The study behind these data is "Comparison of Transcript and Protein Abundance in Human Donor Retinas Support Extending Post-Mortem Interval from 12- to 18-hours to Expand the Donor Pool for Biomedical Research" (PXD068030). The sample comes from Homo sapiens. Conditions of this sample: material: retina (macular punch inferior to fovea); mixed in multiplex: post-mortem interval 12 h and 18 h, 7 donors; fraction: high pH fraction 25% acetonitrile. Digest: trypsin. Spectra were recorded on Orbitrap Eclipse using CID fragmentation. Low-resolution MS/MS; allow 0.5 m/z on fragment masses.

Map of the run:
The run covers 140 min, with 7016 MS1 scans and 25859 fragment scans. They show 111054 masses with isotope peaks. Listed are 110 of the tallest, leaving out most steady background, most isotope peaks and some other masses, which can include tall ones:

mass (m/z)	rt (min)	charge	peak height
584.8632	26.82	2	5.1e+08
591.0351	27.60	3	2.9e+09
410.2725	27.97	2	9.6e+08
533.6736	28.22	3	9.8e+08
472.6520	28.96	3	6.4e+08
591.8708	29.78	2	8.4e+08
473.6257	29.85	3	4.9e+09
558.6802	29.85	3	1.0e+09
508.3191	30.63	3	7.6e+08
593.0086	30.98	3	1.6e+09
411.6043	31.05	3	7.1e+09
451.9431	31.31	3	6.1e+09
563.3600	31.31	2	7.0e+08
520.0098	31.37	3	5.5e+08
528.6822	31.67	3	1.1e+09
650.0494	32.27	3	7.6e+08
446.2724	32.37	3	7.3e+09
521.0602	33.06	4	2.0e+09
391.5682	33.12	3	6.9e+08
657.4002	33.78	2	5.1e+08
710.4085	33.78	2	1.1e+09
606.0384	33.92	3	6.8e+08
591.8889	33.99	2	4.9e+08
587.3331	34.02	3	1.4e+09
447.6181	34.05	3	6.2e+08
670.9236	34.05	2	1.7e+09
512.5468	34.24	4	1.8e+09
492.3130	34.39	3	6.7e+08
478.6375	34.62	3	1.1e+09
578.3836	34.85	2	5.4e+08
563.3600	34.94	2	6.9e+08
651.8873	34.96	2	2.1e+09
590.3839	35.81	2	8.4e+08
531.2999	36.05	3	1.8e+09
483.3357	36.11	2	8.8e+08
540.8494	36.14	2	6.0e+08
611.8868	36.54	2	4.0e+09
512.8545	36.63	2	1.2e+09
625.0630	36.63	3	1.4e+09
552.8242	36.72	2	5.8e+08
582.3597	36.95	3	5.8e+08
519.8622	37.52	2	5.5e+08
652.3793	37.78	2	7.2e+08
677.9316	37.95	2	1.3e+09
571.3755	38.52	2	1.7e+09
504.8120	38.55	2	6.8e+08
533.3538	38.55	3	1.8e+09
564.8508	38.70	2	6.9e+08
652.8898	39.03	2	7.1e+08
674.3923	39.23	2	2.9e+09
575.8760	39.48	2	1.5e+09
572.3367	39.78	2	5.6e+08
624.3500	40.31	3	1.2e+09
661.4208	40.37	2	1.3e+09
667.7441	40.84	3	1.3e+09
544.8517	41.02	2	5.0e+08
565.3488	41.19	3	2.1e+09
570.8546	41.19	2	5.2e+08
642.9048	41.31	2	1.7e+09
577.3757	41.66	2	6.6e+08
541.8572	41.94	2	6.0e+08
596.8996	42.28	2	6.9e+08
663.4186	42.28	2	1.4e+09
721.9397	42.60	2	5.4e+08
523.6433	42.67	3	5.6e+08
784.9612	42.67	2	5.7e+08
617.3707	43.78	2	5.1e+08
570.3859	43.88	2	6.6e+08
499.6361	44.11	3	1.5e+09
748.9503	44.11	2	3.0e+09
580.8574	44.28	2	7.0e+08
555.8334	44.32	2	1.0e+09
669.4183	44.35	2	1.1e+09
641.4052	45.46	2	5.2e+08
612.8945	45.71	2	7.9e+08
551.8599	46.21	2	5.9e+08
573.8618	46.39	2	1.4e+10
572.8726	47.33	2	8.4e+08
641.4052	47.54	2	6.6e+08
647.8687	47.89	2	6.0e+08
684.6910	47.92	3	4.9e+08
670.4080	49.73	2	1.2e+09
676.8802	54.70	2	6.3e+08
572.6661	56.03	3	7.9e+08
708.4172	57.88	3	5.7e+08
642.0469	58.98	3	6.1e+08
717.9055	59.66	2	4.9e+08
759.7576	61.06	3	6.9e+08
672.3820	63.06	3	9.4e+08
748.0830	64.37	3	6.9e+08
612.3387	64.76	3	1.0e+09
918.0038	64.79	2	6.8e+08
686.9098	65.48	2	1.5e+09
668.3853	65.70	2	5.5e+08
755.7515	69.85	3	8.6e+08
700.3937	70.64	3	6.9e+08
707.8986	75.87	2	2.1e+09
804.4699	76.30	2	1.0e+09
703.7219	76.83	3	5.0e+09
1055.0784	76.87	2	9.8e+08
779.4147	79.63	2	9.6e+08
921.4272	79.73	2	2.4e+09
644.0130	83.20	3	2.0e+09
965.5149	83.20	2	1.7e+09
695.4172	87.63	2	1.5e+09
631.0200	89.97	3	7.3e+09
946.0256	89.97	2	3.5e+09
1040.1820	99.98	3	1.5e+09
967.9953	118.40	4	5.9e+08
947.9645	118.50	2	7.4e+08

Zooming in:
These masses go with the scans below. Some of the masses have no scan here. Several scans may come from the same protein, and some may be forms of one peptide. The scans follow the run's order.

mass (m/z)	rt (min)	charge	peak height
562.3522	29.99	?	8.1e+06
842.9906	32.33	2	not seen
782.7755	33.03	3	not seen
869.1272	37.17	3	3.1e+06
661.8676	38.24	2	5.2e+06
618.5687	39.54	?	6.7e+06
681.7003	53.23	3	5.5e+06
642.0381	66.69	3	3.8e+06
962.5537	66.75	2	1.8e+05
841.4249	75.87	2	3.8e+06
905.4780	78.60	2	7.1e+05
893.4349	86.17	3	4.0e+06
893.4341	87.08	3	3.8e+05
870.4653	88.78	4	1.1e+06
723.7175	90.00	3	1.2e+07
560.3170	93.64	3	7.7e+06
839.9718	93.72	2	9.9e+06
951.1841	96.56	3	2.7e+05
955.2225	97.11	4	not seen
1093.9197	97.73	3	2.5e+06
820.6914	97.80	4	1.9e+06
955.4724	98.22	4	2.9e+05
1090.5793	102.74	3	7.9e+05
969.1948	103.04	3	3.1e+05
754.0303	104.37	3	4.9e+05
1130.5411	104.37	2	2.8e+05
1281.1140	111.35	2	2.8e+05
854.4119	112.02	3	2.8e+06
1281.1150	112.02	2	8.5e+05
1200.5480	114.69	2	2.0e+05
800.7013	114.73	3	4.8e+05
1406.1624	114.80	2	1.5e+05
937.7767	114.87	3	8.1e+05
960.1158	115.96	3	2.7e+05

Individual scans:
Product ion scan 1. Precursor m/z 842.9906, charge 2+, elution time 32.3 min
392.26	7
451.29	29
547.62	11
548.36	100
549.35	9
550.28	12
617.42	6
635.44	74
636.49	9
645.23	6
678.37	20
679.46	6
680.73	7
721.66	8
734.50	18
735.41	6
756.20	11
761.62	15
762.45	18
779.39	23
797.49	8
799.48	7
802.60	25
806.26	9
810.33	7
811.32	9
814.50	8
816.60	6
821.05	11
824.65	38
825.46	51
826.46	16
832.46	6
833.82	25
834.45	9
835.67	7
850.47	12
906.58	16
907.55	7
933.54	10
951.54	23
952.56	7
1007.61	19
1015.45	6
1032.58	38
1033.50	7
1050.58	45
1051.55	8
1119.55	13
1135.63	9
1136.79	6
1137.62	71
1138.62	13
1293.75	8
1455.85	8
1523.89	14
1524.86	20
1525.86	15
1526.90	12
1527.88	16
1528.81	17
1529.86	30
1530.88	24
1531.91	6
Peptide: (tmtpro)-SGTGATATVSPK(tmtpro) (0.99)
Identified fragments: y1 (451.29) | y2 (548.36) | y3 (635.44) | y4 (734.50) | y6 (906.58) | y7 (1007.61) | y9 (1135.63) | y11 (1293.75) | b1 (392.26) | b3 (550.28) | b5 (678.37) | b6 (779.39) | b7 (850.47) | b8 (951.54) | b9 (1050.58) | b10 (1137.62) | y3-H2O (617.42) | b7-H2O (832.46) | b8-H2O (933.54) | b9-H2O (1032.58) | b10-H2O (1119.55) | precursor-H2O 2+ (833.82) | y2 isotope (549.35) | y3 isotope (636.49) | b5 isotope (679.46) | y4 isotope (735.41) | y6 isotope (907.55) | b8 isotope (952.56) | b9-H2O isotope (1033.50) | b9 isotope (1051.55) | y9 isotope (1136.79) | b10 isotope (1138.62)

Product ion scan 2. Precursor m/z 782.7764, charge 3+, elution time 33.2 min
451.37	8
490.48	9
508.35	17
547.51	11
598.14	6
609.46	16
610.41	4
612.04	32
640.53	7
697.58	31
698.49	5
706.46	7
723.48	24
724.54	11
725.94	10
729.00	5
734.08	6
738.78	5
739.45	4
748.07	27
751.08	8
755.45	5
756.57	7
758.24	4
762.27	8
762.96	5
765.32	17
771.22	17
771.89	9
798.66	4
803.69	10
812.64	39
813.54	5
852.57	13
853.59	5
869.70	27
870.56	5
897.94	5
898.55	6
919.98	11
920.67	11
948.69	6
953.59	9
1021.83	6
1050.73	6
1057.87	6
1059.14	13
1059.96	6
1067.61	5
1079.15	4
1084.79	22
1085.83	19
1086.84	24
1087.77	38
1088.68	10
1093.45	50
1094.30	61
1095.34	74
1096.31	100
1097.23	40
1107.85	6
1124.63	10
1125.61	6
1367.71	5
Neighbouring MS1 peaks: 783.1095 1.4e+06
Peptide: (tmtpro)-K(tmtpro)LENEGNTENTGK(tmtpro) (0.99)
Identified fragments: y1 (451.37) | y2 (508.35) | y3 (609.46) | y4 (723.48) | y5 (852.57) | y6 (953.59) | y7 (1067.61) | y8 (1124.63) | y10 (1367.71) | b3 2+ (490.48) | b4 2+ (547.51) | b5 2+ (612.04) | b6 2+ (640.53) | b7 2+ (697.58) | b8 2+ (748.07) | b9 2+ (812.64) | b10 2+ (869.70) | b11 2+ (919.98) | b12 2+ (948.69) | y4-NH3 (706.46) | b9-H2O 2+ (803.69) | y3 isotope (610.41) | y4 isotope (724.54) | y5 isotope (853.59) | y8 isotope (1125.61)

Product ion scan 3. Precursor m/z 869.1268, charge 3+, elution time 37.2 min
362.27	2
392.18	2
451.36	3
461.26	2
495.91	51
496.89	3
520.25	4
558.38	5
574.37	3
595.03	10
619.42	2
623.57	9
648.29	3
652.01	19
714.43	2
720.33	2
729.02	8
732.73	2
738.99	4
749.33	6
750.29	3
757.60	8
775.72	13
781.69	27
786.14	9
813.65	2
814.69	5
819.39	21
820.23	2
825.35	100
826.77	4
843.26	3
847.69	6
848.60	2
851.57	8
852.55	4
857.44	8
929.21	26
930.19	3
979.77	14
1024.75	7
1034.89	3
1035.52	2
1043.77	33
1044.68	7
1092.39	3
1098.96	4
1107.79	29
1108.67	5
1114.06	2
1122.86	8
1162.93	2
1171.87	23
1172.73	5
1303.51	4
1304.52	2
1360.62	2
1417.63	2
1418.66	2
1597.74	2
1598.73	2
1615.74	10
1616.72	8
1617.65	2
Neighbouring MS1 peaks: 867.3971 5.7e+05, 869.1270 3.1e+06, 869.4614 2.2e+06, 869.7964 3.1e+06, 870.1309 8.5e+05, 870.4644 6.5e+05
Peptide: (tmtpro)-GPVK(tmtpro)PTGGPGGGGTQTQQQMN (0.99)
Identified fragments: y3 (392.18) | y4 (520.25) | y5 (648.29) | y6 (749.33) | y9 (1035.52) | y10 (1092.39) | y13 (1303.51) | y14 (1360.62) | y15 (1417.63) | y17 (1615.74) | y18 2+ (1024.75) | y20 2+ (1122.86) | b1 (362.27) | b3 (558.38) | b4 2+ (495.91) | b6 2+ (595.03) | b7 2+ (623.57) | b8 2+ (652.01) | b10 2+ (729.02) | b11 2+ (757.60) | b12 2+ (786.14) | b13 2+ (814.69) | b15 2+ (929.21) | b16 2+ (979.77) | b17 2+ (1043.77) | b18 2+ (1107.79) | b19 2+ (1171.87) | b20 3+ (825.35) | y17-H2O (1597.74) | y17-NH3 (1598.73) | y6 isotope (750.29) | y13 isotope (1304.52) | y15 isotope (1418.66) | y17 isotope (1616.72)

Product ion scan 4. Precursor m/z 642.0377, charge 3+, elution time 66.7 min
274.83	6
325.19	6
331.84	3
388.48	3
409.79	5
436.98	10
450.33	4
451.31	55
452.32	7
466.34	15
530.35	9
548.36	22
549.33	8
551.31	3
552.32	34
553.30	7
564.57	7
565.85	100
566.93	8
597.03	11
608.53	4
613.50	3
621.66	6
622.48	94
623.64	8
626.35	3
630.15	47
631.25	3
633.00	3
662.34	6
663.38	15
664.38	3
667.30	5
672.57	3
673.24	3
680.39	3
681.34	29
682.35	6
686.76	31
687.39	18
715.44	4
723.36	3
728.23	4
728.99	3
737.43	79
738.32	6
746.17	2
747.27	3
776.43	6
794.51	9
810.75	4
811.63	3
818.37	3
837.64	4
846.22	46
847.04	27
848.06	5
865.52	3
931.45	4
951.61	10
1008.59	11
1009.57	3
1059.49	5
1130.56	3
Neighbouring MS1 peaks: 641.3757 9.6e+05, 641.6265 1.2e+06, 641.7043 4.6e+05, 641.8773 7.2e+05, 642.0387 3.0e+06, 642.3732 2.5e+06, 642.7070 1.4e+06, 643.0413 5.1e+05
Peptide: (tmtpro)-NAQEALQAIETK(tmtpro) (0.99)
Identified fragments: y1 (451.31) | y2 (552.32) | y3 (681.34) | y4 (794.51) | y5 (865.52) | b4 (747.27) | b5 (818.37) | b6 (931.45) | b6 2+ (466.34) | b7 (1059.49) | b7 2+ (530.35) | b8 (1130.56) | b8 2+ (565.85) | b9 2+ (622.48) | b10 2+ (686.76) | b11 2+ (737.43) | y3-H2O (663.38) | y4-H2O (776.43) | y1 isotope (452.32) | y2 isotope (553.30) | y3 isotope (682.35)

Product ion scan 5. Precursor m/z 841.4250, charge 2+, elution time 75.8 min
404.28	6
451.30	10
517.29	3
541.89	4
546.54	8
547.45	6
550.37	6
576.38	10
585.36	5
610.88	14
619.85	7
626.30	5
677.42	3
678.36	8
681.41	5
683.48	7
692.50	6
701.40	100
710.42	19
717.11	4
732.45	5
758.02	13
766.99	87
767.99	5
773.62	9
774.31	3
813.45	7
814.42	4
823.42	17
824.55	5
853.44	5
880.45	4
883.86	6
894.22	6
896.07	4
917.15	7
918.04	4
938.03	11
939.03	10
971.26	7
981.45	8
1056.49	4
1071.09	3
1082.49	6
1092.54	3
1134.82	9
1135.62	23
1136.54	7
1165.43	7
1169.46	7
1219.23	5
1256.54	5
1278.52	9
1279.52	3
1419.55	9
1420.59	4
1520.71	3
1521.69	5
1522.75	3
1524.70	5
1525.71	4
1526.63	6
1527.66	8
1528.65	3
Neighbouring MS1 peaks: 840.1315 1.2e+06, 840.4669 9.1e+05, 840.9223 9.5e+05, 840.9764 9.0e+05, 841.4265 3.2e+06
Peptide: (tmtpro)-SAYGGLQTSSYLM (0.99)
Identified fragments: y6 (701.40) | y10 (1056.49) | b3 (626.30) | b6 (853.44) | b7 (981.45) | b8 (1082.49) | b9 (1169.46) | b10 (1256.54) | b11 (1419.55) | b11 isotope (1420.59)

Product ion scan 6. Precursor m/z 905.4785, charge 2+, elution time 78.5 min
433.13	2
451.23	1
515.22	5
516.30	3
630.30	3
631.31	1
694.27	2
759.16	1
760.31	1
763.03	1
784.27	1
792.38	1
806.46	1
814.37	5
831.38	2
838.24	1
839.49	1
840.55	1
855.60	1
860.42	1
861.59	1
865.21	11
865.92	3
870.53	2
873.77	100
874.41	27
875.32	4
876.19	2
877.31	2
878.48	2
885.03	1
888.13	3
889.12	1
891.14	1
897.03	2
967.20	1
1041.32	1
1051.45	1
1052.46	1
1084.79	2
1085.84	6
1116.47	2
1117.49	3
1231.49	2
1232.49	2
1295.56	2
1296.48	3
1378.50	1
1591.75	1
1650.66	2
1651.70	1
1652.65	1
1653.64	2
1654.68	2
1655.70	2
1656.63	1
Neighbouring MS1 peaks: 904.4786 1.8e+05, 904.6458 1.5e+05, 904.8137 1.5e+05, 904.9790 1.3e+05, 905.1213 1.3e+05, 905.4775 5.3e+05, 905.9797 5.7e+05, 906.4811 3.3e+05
Peptide: (tmtpro)-QM(ox)NPFIEDILNR (0.90)
Identified fragments: y4 (515.22) | y5 (630.30) | y9 (1116.47) | b8 (1295.56) | y5 isotope (631.31)

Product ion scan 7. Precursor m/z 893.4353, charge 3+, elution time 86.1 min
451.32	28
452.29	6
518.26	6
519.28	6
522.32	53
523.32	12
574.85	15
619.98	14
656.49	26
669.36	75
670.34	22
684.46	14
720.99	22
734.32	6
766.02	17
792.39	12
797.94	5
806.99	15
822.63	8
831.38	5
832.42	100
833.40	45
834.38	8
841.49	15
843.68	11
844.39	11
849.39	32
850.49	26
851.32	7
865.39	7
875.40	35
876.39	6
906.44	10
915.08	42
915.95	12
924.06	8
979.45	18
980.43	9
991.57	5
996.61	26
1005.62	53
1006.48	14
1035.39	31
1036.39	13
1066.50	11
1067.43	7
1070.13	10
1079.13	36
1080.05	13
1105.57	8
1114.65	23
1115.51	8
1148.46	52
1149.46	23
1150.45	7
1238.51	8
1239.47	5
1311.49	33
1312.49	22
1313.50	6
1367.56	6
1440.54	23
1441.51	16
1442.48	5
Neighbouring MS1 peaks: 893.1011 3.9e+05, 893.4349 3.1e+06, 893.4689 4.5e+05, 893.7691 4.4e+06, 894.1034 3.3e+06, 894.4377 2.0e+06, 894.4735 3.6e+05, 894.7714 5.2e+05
Peptide: (tmtpro)-QDWDGELYEN(deam)GSFYFAK(tmtpro) (0.98)
Identified fragments: y1 (451.32) | y2 (522.32) | y3 (669.36) | y4 (832.42) | y5 (979.45) | y6 (1066.50) | y8 (1238.51) | y8 2+ (619.98) | y9 (1367.56) | y9 2+ (684.46) | y10 2+ (766.02) | y11 2+ (822.63) | b3 (734.32) | b4 (849.39) | b6 (1035.39) | b7 (1148.46) | b7 2+ (574.85) | b8 (1311.49) | b8 2+ (656.49) | b9 (1440.54) | b9 2+ (720.99) | b11 2+ (806.99) | b13 2+ (924.06) | b14 2+ (1005.62) | b15 2+ (1079.13) | b4-H2O (831.38) | b11-H2O 2+ (797.94) | b12-H2O 2+ (841.49) | b14-H2O 2+ (996.61) | b15-H2O 2+ (1070.13) | b5 or y13-H2O 2+ (906.44) | b13-H2O 2+ or y13 2+ (915.08) | b16 2+ or y16-H2O 2+ (1114.65) | y1 isotope (452.29) | y2 isotope (523.32) | y3 isotope (670.34) | y4 isotope (833.40) | y5 isotope (980.43) | b6 isotope (1036.39) | y6 isotope (1067.43) | b7 isotope (1149.46) | y8 isotope (1239.47) | b8 isotope (1312.49) | b9 isotope (1441.51)

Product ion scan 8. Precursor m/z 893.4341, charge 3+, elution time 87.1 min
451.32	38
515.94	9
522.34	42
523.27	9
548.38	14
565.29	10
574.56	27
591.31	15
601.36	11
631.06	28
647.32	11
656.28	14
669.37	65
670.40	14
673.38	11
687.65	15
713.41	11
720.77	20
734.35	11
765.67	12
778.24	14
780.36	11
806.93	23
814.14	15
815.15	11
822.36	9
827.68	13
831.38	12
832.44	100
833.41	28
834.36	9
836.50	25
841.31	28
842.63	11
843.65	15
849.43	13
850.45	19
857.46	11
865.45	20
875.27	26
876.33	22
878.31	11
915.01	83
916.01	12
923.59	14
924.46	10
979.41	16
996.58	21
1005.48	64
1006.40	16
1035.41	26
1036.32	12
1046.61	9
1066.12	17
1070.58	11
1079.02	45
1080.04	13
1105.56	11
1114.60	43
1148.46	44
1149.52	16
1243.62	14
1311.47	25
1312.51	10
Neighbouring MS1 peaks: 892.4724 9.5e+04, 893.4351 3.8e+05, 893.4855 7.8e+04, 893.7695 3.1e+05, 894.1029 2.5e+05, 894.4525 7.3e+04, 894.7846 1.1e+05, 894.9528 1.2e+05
The same precursor as scan 7. The peaks in common include scan 7's b14 2+, b15 2+, y1, y2, y3, y4, y5 and y11 2+.
Peptide: (tmtpro)-QDWDGELYEN(deam)GSFYFAK(tmtpro) (0.98)
Identified fragments: y1 (451.32) | y2 (522.34) | y3 (669.37) | y4 (832.44) | y5 (979.41) | y11 2+ (822.36) | y15 2+ (1066.12) | b3 (734.35) | b4 (849.43) | b6 (1035.41) | b7 (1148.46) | b8 (1311.47) | b8 2+ (656.28) | b9 2+ (720.77) | b10 2+ (778.24) | b11 2+ (806.93) | b12 2+ (850.45) | b14 2+ (1005.48) | b15 2+ (1079.02) | b16 2+ (1114.60) | b4-H2O (831.38) | b13-H2O 2+ (915.01) | b14-H2O 2+ (996.58) | y7-H2O or b16-H2O 2+ (1105.56) | y2 isotope (523.27) | y3 isotope (670.40) | y4 isotope (833.41) | b6 isotope (1036.32) | b7 isotope (1149.52) | b8 isotope (1312.51)

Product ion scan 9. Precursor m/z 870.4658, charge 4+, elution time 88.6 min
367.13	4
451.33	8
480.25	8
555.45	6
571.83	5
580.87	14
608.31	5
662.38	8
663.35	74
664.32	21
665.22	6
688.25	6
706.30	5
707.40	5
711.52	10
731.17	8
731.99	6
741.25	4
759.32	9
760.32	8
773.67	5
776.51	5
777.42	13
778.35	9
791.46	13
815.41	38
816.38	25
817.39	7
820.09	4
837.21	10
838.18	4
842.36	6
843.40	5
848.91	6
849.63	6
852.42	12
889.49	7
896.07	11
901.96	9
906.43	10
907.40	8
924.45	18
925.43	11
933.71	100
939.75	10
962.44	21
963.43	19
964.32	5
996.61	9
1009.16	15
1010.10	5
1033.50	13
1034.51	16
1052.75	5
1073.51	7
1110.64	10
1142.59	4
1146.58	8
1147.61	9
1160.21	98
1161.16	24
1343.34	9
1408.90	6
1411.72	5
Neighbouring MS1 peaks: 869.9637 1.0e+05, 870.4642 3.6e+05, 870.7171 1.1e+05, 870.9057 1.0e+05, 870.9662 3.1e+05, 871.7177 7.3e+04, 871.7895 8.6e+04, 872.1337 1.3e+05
Peptide: (tmtpro)-GPDGELHANLLC(cam)PVDVLDVPEGTLPDK(tmtpro) (0.99)
Identified fragments: y1 (451.33) | y3 (663.35) | y4 (776.51) | y8 2+ (580.87) | b11 2+ (711.52) | b12 2+ (791.46) | b14 2+ (889.49) | b16 2+ (996.61) | b18 2+ (1110.64) | b19 2+ (1160.21) | b24 2+ (1408.90) | b23-H2O 2+ (1343.34) | y3 isotope (664.32)

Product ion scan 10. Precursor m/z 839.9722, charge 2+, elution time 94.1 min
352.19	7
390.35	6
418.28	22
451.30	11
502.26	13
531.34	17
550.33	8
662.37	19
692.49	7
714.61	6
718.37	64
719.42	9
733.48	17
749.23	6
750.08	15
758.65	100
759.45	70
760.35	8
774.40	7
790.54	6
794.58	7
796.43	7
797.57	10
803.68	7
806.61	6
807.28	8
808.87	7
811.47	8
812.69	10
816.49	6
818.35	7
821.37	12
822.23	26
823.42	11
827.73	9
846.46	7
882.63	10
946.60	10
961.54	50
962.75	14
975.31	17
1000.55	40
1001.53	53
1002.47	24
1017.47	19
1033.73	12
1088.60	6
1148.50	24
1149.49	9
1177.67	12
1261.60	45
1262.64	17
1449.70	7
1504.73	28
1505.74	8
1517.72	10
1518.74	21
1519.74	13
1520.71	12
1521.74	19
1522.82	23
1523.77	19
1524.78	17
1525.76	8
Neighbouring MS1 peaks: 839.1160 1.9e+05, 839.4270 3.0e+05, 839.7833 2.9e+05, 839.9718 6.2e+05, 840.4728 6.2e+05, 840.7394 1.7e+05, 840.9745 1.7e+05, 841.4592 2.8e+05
Peptide: (tmtpro)-ILMAIDSELVDR (0.99)
Identified fragments: y4 (502.26) | y6 (718.37) | y9 (1017.47) | y10 (1148.50) | y11 (1261.60) | b1 (418.28) | b2 (531.34) | b3 (662.37) | b4 (733.48) | b5 (846.46) | b6 (961.54) | b8 (1177.67) | b11 (1504.73) | a1 (390.35) | y6 isotope (719.42) | y10 isotope (1149.49) | y11 isotope (1262.64) | b11 isotope (1505.74)

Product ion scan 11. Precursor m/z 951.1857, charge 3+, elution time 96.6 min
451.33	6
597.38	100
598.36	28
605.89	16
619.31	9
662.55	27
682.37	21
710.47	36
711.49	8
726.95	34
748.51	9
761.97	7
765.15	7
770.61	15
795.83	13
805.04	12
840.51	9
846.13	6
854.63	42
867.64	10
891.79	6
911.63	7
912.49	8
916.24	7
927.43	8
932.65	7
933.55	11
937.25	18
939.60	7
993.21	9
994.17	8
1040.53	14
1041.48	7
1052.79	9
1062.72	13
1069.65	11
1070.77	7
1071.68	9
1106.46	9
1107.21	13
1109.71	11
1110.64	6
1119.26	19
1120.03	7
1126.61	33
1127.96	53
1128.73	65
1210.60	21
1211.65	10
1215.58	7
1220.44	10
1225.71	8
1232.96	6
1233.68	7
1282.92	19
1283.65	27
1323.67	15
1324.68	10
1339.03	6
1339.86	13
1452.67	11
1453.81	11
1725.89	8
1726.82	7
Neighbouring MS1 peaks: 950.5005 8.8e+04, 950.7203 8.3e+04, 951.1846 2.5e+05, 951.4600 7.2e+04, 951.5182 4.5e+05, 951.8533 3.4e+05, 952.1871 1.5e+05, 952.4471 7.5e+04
Peptide: (tmtpro)-YEESNLGLLESSVGDSR(cit)LPLVLR (0.90)
Identified fragments: y5 (597.38) | y6 (710.47) | y7 (867.64) | y9 (1069.65) | y10 (1126.61) | y11 (1225.71) | y14 2+ (765.15) | b5 (927.43) | b6 (1040.53) | b8 (1210.60) | b8 2+ (605.89) | b9 (1323.67) | b10 (1452.67) | b10 2+ (726.95) | b11 2+ (770.61) | b13 (1725.89) | b14 2+ (891.79) | b16 2+ (993.21) | b17 2+ (1071.68) | b21 2+ (1282.92) | y10-NH3 (1109.71) | b12-H2O 2+ (805.04) | b13-H2O 2+ (854.63) | b17-H2O 2+ (1062.72) | b18-H2O 2+ or y21-H2O 2+ (1119.26) | b18 2+ or y21 2+ (1127.96) | y5 isotope (598.36) | y6 isotope (711.49) | b6 isotope (1041.48) | y9 isotope (1070.77) | y10-NH3 isotope (1110.64) | b8 isotope (1211.65) | b9 isotope (1324.68) | b10 isotope (1453.81) | b13 isotope (1726.82)

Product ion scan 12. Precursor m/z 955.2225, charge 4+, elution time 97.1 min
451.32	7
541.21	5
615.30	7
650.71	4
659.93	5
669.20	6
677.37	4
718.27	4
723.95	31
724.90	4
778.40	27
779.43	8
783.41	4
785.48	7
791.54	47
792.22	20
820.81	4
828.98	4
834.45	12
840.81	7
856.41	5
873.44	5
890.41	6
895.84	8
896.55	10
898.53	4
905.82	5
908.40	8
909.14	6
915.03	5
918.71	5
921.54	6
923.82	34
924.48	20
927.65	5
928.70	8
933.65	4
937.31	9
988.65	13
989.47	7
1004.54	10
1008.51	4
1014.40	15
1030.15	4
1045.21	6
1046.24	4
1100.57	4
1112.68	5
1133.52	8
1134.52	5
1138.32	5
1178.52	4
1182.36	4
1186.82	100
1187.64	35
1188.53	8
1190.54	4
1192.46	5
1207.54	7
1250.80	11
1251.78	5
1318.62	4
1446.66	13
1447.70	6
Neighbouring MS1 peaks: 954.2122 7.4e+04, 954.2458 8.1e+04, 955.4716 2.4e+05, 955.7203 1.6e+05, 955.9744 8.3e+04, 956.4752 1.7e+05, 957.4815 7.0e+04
Peptide: (tmtpro)-NEETPEEGQQPWLC(cam)GESFTLADVSLAVTLHR (0.90)
Identified fragments: y8 (896.55) | y17 2+ (908.40) | y18 2+ (988.65) | y19 2+ (1045.21) | y21 2+ (1186.82) | y22 2+ (1250.80) | y22 3+ (834.45) | y27 3+ (1014.40) | b3 (677.37) | b4 (778.40) | b6 (1004.54) | b7 (1133.52) | b8 (1190.54) | b9 (1318.62) | b10 (1446.66) | b10 2+ (723.95) | y21 3+ or y7-H2O (791.54) | b4 isotope (779.43) | b7 isotope (1134.52) | b10 isotope (1447.70)

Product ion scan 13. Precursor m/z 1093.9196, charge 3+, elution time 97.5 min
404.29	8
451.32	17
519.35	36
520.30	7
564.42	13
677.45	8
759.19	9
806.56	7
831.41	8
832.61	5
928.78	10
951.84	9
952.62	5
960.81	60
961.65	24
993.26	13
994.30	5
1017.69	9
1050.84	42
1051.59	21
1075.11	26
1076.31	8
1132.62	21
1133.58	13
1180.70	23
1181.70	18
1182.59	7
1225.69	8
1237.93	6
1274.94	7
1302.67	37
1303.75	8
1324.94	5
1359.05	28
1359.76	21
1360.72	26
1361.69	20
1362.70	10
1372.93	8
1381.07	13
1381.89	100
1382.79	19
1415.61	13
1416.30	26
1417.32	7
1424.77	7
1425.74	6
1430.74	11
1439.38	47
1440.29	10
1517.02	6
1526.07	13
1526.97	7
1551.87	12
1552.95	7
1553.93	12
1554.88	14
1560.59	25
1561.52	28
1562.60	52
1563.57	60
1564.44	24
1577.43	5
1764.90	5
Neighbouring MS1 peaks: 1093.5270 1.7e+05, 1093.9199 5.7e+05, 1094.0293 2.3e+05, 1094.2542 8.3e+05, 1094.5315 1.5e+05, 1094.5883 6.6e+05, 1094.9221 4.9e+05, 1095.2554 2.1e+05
Peptide: (tmtpro)-VN(deam)NVVWDLDRPLEEDC(cam)TLELLK(tmtpro) (0.85); (tmtpro)-VNN(deam)VVWDLDRPLEEDC(cam)TLELLK(tmtpro) (0.10)
The peaks do not settle the modification site.
Identified fragments (best match): y1 (451.32) | y2 (564.42) | y3 (677.45) | y4 (806.56) | y7 (1180.70) | y9 (1424.77) | y10 (1553.93) | y13 2+ (960.81) | y18 2+ (1274.94) | y20 2+ (1381.07) | b1 (404.29) | b2 (519.35) | b5 (831.41) | b6 (1017.69) | b7 (1132.62) | b9 (1360.72) | b10 (1517.02) | b10 2+ (759.19) | b13 2+ (928.78) | b14 2+ (993.26) | b15 2+ (1050.84) | b18 2+ (1237.93) | b20 2+ (1359.05) | b21 2+ (1415.61) | b2 isotope (520.30) | b5 isotope (832.61) | b7 isotope (1133.58) | y7 isotope (1181.70) | b9 isotope (1361.69) | y9 isotope (1425.74) | y10 isotope (1554.88)

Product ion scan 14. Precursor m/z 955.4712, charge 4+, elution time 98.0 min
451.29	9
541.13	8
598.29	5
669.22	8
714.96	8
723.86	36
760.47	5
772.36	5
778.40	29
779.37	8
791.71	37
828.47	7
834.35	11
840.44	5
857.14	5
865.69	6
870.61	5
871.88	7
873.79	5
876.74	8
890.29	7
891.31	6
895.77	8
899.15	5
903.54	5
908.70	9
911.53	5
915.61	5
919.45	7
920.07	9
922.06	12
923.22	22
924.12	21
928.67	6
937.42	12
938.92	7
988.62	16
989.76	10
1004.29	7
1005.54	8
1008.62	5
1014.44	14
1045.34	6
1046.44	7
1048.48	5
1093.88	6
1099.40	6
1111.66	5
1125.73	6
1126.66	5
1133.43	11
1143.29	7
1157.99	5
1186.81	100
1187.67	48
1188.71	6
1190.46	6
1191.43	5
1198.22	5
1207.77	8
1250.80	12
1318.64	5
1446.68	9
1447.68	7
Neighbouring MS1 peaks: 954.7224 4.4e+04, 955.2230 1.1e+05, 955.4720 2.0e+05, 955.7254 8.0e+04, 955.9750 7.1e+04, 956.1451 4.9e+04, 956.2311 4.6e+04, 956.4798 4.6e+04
Peptide: (tmtpro)-NEETPEEGQQPWLC(cam)GESFTLADVSLAVTLHR picked at isotope +1 (0.90)
Identified fragments: y17 2+ (908.70) | y18 2+ (988.62) | y19 2+ (1045.34) | y21 2+ (1186.81) | y21 3+ (791.71) | y22 2+ (1250.80) | y22 3+ (834.35) | y27 3+ (1014.44) | b4 (778.40) | b7 (1133.43) | b8 (1190.46) | b9 (1318.64) | b10 (1446.68) | b10 2+ (723.86) | b13 2+ (922.06) | b4-H2O (760.47) | b4 isotope (779.37) | b8 isotope (1191.43) | b10 isotope (1447.68)

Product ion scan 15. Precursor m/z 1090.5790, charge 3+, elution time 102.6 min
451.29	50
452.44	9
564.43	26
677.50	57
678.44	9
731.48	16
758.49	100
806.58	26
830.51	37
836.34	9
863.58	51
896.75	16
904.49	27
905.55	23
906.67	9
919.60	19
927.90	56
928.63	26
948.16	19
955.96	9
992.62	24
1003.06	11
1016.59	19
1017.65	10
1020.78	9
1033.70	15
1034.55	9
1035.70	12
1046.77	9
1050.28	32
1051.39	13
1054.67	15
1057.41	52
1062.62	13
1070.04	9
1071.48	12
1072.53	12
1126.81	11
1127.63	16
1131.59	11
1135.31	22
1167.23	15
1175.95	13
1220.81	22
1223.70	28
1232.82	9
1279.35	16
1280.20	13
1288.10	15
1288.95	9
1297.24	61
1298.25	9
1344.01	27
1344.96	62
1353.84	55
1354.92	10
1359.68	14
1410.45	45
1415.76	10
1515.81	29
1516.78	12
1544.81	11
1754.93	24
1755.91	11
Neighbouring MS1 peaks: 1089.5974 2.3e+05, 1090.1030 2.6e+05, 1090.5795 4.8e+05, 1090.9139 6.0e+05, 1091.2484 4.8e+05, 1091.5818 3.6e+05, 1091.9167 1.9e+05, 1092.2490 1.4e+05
Against scan 13, the neutral mass is about 10.02 Da lighter. Shared peaks include that scan's y1, y2, y3 and y4. Shifted by that mass, divided by the ion's charge: that scan's b18 2+ to 1232.82, b20 2+ to 1353.84, b21 2+ to 1410.45, y13 2+ to 955.96.
Peptide: (tmtpro)-VNNVVWDLDRPLEEDC(triox)TLELLK(tmtpro) (0.90)
Identified fragments: y1 (451.29) | y2 (564.43) | y3 (677.50) | y4 (806.58) | y5 (919.60) | y6 (1020.78) | y9 (1415.76) | y10 (1544.81) | y12 (1754.93) | y13 2+ (955.96) | y15 2+ (1070.04) | y16 2+ (1127.63) | y17 2+ (1220.81) | b4 (731.48) | b5 (830.51) | b6 (1016.59) | b7 (1131.59) | b9 (1359.68) | b10 (1515.81) | b10 2+ (758.49) | b12 2+ (863.58) | b13 2+ (927.90) | b14 2+ (992.62) | b15 2+ (1050.28) | b17 2+ (1175.95) | b18 2+ (1232.82) | b19 2+ (1297.24) | b20 2+ (1353.84) | b21 2+ (1410.45) | b17-H2O 2+ (1167.23) | b18-H2O 2+ (1223.70) | b19-H2O 2+ (1288.10) | b20-H2O 2+ (1344.96) | y1 isotope (452.44) | y3 isotope (678.44) | b6 isotope (1017.65) | b10 isotope (1516.78) | y12 isotope (1755.91)

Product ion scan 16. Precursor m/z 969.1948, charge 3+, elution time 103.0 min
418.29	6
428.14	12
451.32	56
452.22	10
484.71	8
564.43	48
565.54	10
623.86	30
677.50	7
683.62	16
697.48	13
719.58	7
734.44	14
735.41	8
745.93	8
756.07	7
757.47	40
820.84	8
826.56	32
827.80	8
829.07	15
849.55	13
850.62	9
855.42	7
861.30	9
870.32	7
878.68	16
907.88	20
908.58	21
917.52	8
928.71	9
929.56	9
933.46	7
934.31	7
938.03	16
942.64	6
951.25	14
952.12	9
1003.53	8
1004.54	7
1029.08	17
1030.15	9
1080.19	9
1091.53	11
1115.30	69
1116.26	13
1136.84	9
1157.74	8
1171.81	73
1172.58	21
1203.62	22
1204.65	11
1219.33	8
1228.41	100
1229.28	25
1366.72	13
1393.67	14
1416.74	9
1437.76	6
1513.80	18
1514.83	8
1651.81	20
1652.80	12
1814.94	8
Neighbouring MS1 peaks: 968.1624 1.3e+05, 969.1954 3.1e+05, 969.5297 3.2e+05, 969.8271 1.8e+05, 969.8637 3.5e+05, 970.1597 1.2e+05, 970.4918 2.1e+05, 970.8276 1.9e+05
Peptide: (tmtpro)-IINDDQSLYADVYLEDGLIK(tmtpro) (0.99)
Identified fragments: y1 (451.32) | y2 (564.43) | y3 (677.50) | y4 (734.44) | y5 (849.55) | y7 (1091.53) | y13 2+ (908.58) | b1 (418.29) | b6 (1003.53) | b8 (1203.62) | b9 (1366.72) | b10 (1437.76) | b10 2+ (719.58) | b12 (1651.81) | b12 2+ (826.56) | b13 (1814.94) | b13 2+ (907.88) | b15 2+ (1029.08) | b17 2+ (1115.30) | b18 2+ (1171.81) | b19 2+ (1228.41) | b19-H2O 2+ (1219.33) | y1 isotope (452.22) | y2 isotope (565.54) | y5 isotope (850.62) | b8 isotope (1204.65) | b12 isotope (1652.80)

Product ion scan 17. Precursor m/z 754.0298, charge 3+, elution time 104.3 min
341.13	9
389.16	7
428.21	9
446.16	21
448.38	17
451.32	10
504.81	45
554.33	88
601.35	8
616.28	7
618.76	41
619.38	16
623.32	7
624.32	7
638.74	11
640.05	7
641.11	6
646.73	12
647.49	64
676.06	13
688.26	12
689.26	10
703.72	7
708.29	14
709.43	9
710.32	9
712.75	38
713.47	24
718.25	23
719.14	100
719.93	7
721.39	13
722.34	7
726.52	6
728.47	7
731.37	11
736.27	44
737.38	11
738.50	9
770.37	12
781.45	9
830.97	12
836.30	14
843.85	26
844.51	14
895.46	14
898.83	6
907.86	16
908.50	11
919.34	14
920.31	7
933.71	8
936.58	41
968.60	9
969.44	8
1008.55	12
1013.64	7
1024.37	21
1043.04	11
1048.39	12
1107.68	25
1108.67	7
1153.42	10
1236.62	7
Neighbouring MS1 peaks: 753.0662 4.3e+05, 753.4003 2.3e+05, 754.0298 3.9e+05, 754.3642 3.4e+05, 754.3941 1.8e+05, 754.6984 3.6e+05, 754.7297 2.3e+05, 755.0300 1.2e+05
Peptide: (tmtpro)-AYLQDLVEGMDFQGPGES (0.90)
Identified fragments: y4 (389.16) | y5 (446.16) | y7 (721.39) | y8 (836.30) | y10 (1024.37) | y11 (1153.42) | b5 (895.46) | b5 2+ (448.38) | b6 (1008.55) | b6 2+ (504.81) | b7 (1107.68) | b7 2+ (554.33) | b8 (1236.62) | b9 2+ (647.49) | b10 2+ (712.75) | b11 2+ (770.37) | b12 2+ (843.85) | b13 2+ (907.86) | b14 2+ (936.58) | b16 2+ (1013.64) | b13-H2O 2+ (898.83) | y7 isotope (722.34) | b7 isotope (1108.67)

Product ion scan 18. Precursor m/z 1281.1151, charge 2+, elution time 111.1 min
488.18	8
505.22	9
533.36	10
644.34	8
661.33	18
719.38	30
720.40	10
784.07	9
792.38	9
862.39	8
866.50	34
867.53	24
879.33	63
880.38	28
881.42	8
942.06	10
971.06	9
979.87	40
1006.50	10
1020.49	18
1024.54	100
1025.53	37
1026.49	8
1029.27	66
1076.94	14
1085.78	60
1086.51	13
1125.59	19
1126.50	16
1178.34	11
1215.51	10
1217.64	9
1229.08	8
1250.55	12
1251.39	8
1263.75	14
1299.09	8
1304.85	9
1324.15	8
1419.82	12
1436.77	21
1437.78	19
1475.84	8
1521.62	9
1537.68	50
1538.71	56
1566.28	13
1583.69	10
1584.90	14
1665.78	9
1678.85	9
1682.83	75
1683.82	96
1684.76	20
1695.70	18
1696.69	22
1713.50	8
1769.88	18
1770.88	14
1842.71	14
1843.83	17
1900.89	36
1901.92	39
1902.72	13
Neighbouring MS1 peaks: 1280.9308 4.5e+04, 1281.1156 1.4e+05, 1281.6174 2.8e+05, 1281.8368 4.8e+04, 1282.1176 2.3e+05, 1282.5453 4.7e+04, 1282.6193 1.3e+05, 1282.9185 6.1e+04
Peptide: (tmtpro)-DIWFGTPEGEFVSMGVISDGN (0.99)
Identified fragments: y5 (505.22) | y7 (661.33) | y8 (792.38) | y9 (879.33) | y11 (1125.59) | y15 (1537.68) | y17 (1695.70) | y18 (1842.71) | b2 (533.36) | b3 (719.38) | b4 (866.50) | b6 (1024.54) | b8 (1250.55) | b10 (1436.77) | b11 (1583.69) | b12 (1682.83) | b13 (1769.88) | b14 (1900.89) | y5-NH3 (488.18) | y7-NH3 (644.34) | y9-NH3 (862.39) | b6-H2O (1006.50) | b3 isotope (720.40) | b4 isotope (867.53) | y9 isotope (880.38) | b6 isotope (1025.53) | y11 isotope (1126.50) | b8 isotope (1251.39) | b10 isotope (1437.78) | y15 isotope (1538.71) | b12 isotope (1683.82) | y17 isotope (1696.69) | b13 isotope (1770.88) | y18 isotope (1843.83) | b14 isotope (1901.92)

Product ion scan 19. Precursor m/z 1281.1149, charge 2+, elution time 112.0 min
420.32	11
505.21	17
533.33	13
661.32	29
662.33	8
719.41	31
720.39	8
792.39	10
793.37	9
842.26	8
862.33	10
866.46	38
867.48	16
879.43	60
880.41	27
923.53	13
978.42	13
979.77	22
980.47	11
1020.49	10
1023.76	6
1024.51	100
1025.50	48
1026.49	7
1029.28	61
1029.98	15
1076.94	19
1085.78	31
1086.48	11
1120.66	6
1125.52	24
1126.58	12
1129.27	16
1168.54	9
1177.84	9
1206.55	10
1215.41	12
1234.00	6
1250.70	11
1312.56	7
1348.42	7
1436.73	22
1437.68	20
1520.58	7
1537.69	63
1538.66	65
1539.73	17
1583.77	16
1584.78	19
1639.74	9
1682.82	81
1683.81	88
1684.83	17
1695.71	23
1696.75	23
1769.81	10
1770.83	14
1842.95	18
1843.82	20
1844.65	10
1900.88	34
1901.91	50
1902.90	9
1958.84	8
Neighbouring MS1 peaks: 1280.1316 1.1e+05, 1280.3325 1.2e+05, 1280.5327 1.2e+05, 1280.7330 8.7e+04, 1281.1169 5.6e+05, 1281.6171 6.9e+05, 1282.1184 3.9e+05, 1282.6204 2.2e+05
The same precursor as scan 18. Shared peaks include scan 18's y5, y7, y8, y9, y11, y15, y17 and y18.
Peptide: (tmtpro)-DIWFGTPEGEFVSMGVISDGN (0.99)
Identified fragments: y5 (505.21) | y7 (661.32) | y8 (792.39) | y9 (879.43) | y10 (978.42) | y11 (1125.52) | y15 (1537.69) | y17 (1695.71) | y18 (1842.95) | b1 (420.32) | b2 (533.33) | b3 (719.41) | b4 (866.46) | b5 (923.53) | b6 (1024.51) | b8 (1250.70) | b10 (1436.73) | b11 (1583.77) | b12 (1682.82) | b13 (1769.81) | b14 (1900.88) | y9-NH3 (862.33) | y15-NH3 (1520.58) | y7 isotope (662.33) | b3 isotope (720.39) | b4 isotope (867.48) | y9 isotope (880.41) | b6 isotope (1025.50) | y11 isotope (1126.58) | b10 isotope (1437.68) | y15 isotope (1538.66) | b11 isotope (1584.78) | b12 isotope (1683.81) | y17 isotope (1696.75) | y18 isotope (1843.82)

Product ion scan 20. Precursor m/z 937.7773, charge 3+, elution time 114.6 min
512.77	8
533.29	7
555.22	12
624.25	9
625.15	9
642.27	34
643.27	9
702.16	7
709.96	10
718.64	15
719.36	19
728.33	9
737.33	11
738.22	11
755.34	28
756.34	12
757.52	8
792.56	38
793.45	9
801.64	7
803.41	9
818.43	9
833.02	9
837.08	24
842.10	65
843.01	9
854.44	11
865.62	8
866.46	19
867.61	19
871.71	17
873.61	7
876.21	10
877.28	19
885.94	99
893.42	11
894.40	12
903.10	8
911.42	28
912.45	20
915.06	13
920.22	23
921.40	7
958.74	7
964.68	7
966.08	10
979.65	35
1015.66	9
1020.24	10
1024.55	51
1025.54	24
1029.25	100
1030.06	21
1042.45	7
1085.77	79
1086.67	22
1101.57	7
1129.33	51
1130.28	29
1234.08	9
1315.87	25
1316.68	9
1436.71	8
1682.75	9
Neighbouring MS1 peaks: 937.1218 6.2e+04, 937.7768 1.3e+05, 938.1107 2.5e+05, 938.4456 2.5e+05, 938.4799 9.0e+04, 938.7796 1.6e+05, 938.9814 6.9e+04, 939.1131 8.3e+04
Relative to scan 18, the neutral mass is about 250.09 Da heavier. Recurring here: scan 18's b2, b3, b4, b6, b10 and b12. Moved by the same mass: scan 18's y5 to 755.34 (y7 here), y7 to 911.42 (y9 here), y8 to 1042.45 (y10 here).
Peptide: (tmtpro)-DIWFGTPEGEFVSMGVISDGNSY (0.99)
Identified fragments: y5 (555.22) | y6 (642.27) | y7 (755.34) | y8 (854.44) | y9 (911.42) | y10 (1042.45) | b2 (533.29) | b3 (719.36) | b4 (866.46) | b6 (1024.55) | b10 (1436.71) | b11 2+ (792.56) | b12 (1682.75) | b12 2+ (842.10) | b13 2+ (885.94) | b15 2+ (979.65) | b16 2+ (1029.25) | b17 2+ (1085.77) | b18 2+ (1129.33) | b22 2+ (1315.87) | y6-H2O (624.25) | y7-H2O (737.33) | y7-NH3 (738.22) | y9-H2O (893.42) | y9-NH3 (894.40) | b12-H2O 2+ (833.02) | b16-H2O 2+ (1020.24) | y6 isotope (643.27) | y7 isotope (756.34) | y9 isotope (912.45) | b6 isotope (1025.54)

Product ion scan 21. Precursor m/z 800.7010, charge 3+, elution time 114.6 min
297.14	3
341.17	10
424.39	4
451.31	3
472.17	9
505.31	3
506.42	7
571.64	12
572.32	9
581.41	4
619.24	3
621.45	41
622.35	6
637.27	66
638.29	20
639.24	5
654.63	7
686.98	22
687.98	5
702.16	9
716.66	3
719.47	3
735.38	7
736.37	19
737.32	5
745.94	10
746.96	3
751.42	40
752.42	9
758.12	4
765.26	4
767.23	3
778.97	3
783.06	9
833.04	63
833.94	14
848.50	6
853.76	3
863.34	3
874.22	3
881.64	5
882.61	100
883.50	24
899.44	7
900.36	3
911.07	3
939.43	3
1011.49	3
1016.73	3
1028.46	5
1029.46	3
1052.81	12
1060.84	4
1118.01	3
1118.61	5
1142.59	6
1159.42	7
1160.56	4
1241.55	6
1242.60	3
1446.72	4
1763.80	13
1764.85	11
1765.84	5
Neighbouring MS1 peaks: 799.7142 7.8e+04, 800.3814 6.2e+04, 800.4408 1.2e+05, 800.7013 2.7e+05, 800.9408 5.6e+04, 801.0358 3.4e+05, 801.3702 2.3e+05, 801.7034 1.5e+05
Peptide: (tmtpro)-DNSNLYMVMEYVPGGEMF (0.99)
Identified fragments: y2 (297.14) | y6 (637.27) | y7 (736.37) | y8 (899.44) | y9 (1028.46) | y10 (1159.42) | b4 (735.38) | b5 (848.50) | b6 (1011.49) | b7 (1142.59) | b8 (1241.55) | b9 2+ (686.98) | b10 2+ (751.42) | b11 2+ (833.04) | b12 (1763.80) | b12 2+ (882.61) | b16 2+ (1052.81) | b17 2+ (1118.01) | y6-H2O (619.24) | b3 or b8 2+ (621.45) | y6 isotope (638.29) | y7 isotope (737.32) | y8 isotope (900.36) | y9 isotope (1029.46) | y10 isotope (1160.56) | b8 isotope (1242.60) | b12 isotope (1764.85)

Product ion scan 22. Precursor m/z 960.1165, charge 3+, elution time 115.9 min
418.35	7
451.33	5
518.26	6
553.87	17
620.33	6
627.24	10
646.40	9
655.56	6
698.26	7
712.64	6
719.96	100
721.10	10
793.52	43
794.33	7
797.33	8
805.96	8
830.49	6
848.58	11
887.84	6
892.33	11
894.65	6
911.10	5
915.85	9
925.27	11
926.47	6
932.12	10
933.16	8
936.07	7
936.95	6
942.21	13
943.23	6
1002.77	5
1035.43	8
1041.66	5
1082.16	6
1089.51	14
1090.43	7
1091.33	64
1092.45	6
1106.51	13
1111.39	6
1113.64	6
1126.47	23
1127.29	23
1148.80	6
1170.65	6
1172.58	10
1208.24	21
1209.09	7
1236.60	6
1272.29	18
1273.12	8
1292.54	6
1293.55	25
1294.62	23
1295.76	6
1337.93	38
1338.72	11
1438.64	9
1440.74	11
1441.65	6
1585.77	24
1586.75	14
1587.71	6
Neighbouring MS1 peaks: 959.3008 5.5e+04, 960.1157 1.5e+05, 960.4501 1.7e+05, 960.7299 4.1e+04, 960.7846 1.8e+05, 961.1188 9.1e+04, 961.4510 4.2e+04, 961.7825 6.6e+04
Peptide: (tmtpro)-LSGGDDDAAGQFFPEAAQVAYQMW (0.90)
Identified fragments: y4 (627.24) | y5 (698.26) | y6 (797.33) | y7 (925.27) | y11 (1293.55) | y12 (1440.74) | b1 (418.35) | b8 (1035.43) | b9 (1106.51) | b9 2+ (553.87) | b11 2+ (646.40) | b12 (1438.64) | b12 2+ (719.96) | b13 (1585.77) | b13 2+ (793.52) | b16 2+ (942.21) | b18 2+ (1041.66) | b19 2+ (1091.33) | b20 2+ (1126.47) | b21 2+ (1208.24) | b22 2+ (1272.29) | b23 2+ (1337.93) | b9-NH3 (1089.51) | b19-H2O 2+ (1082.16) | y7 isotope (926.47) | b9-NH3 isotope (1090.43) | y11 isotope (1294.62) | y12 isotope (1441.65) | b13 isotope (1586.75)

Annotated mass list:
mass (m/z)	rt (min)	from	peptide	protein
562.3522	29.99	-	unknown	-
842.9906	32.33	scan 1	(tmtpro)-SGTGATATVSPK(tmtpro)	SETD3
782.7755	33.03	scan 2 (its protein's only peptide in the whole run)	(tmtpro)-K(tmtpro)LENEGNTENTGK(tmtpro)	TCEAL2 (rests on one peptide)
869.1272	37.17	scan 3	(tmtpro)-GPVK(tmtpro)PTGGPGGGGTQTQQQMN	DDX6
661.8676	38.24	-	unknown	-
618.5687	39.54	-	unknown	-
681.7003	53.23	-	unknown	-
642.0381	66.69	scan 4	(tmtpro)-NAQEALQAIETK(tmtpro)	XPOT
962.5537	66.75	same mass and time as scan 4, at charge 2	(tmtpro)-NAQEALQAIETK(tmtpro)	XPOT
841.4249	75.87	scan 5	(tmtpro)-SAYGGLQTSSYLM	NEFL
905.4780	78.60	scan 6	(tmtpro)-QM(ox)NPFIEDILNR	XPOT
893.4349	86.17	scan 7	(tmtpro)-QDWDGELYEN(deam)GSFYFAK(tmtpro)	CMAS
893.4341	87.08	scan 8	(tmtpro)-QDWDGELYEN(deam)GSFYFAK(tmtpro)	CMAS
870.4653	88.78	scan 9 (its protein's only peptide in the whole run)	(tmtpro)-GPDGELHANLLC(cam)PVDVLDVPEGTLPDK(tmtpro)	IDS (rests on one peptide)
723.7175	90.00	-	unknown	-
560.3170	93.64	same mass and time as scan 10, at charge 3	(tmtpro)-ILMAIDSELVDR	XPOT
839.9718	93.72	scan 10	(tmtpro)-ILMAIDSELVDR	XPOT
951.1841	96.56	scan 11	(tmtpro)-YEESNLGLLESSVGDSR(cit)LPLVLR	SETD3
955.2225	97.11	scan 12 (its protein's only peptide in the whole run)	(tmtpro)-NEETPEEGQQPWLC(cam)GESFTLADVSLAVTLHR	GDAP1 (rests on one peptide)
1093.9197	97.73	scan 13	(tmtpro)-VN(deam)NVVWDLDRPLEEDC(cam)TLELLK(tmtpro) (site uncertain)	TARS1
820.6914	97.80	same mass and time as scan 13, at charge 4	(tmtpro)-VN(deam)NVVWDLDRPLEEDC(cam)TLELLK(tmtpro) (site uncertain)	TARS1
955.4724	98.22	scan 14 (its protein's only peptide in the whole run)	(tmtpro)-NEETPEEGQQPWLC(cam)GESFTLADVSLAVTLHR picked at isotope +1	GDAP1 (rests on one peptide)
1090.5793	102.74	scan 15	(tmtpro)-VNNVVWDLDRPLEEDC(triox)TLELLK(tmtpro)	TARS1
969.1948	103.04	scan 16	(tmtpro)-IINDDQSLYADVYLEDGLIK(tmtpro)	CRMP1
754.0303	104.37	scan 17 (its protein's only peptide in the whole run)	(tmtpro)-AYLQDLVEGMDFQGPGES	IRF3 (rests on one peptide)
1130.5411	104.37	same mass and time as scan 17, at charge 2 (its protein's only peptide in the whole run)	(tmtpro)-AYLQDLVEGMDFQGPGES	IRF3 (rests on one peptide)
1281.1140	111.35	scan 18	(tmtpro)-DIWFGTPEGEFVSMGVISDGN	MDH1
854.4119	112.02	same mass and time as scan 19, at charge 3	(tmtpro)-DIWFGTPEGEFVSMGVISDGN	MDH1
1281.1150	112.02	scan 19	(tmtpro)-DIWFGTPEGEFVSMGVISDGN	MDH1
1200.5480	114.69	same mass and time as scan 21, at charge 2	(tmtpro)-DNSNLYMVMEYVPGGEMF	PRKACA (or a close relative)
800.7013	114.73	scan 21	(tmtpro)-DNSNLYMVMEYVPGGEMF	PRKACA (or a close relative)
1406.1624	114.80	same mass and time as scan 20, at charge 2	(tmtpro)-DIWFGTPEGEFVSMGVISDGNSY	MDH1
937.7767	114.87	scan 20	(tmtpro)-DIWFGTPEGEFVSMGVISDGNSY	MDH1
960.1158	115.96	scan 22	(tmtpro)-LSGGDDDAAGQFFPEAAQVAYQMW	ANXA6

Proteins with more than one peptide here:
- Scans 1 and 11: 2 peptides of Actin-histidine N-methyltransferase (SETD3, Q86TU7). These scans cover residues 12-23 and 502-524 of its 594 residues.
- Scans 4, 6 and 10: 3 peptides of Exportin-T (XPOT, O43592). These scans cover residues 145-156, 317-328 and 558-569 of its 962 residues.
- Scans 18, 19 and 20: 2 peptides of Malate dehydrogenase, cytoplasmic (MDH1, P40925). These scans cover residues 256-278 of its 334 residues.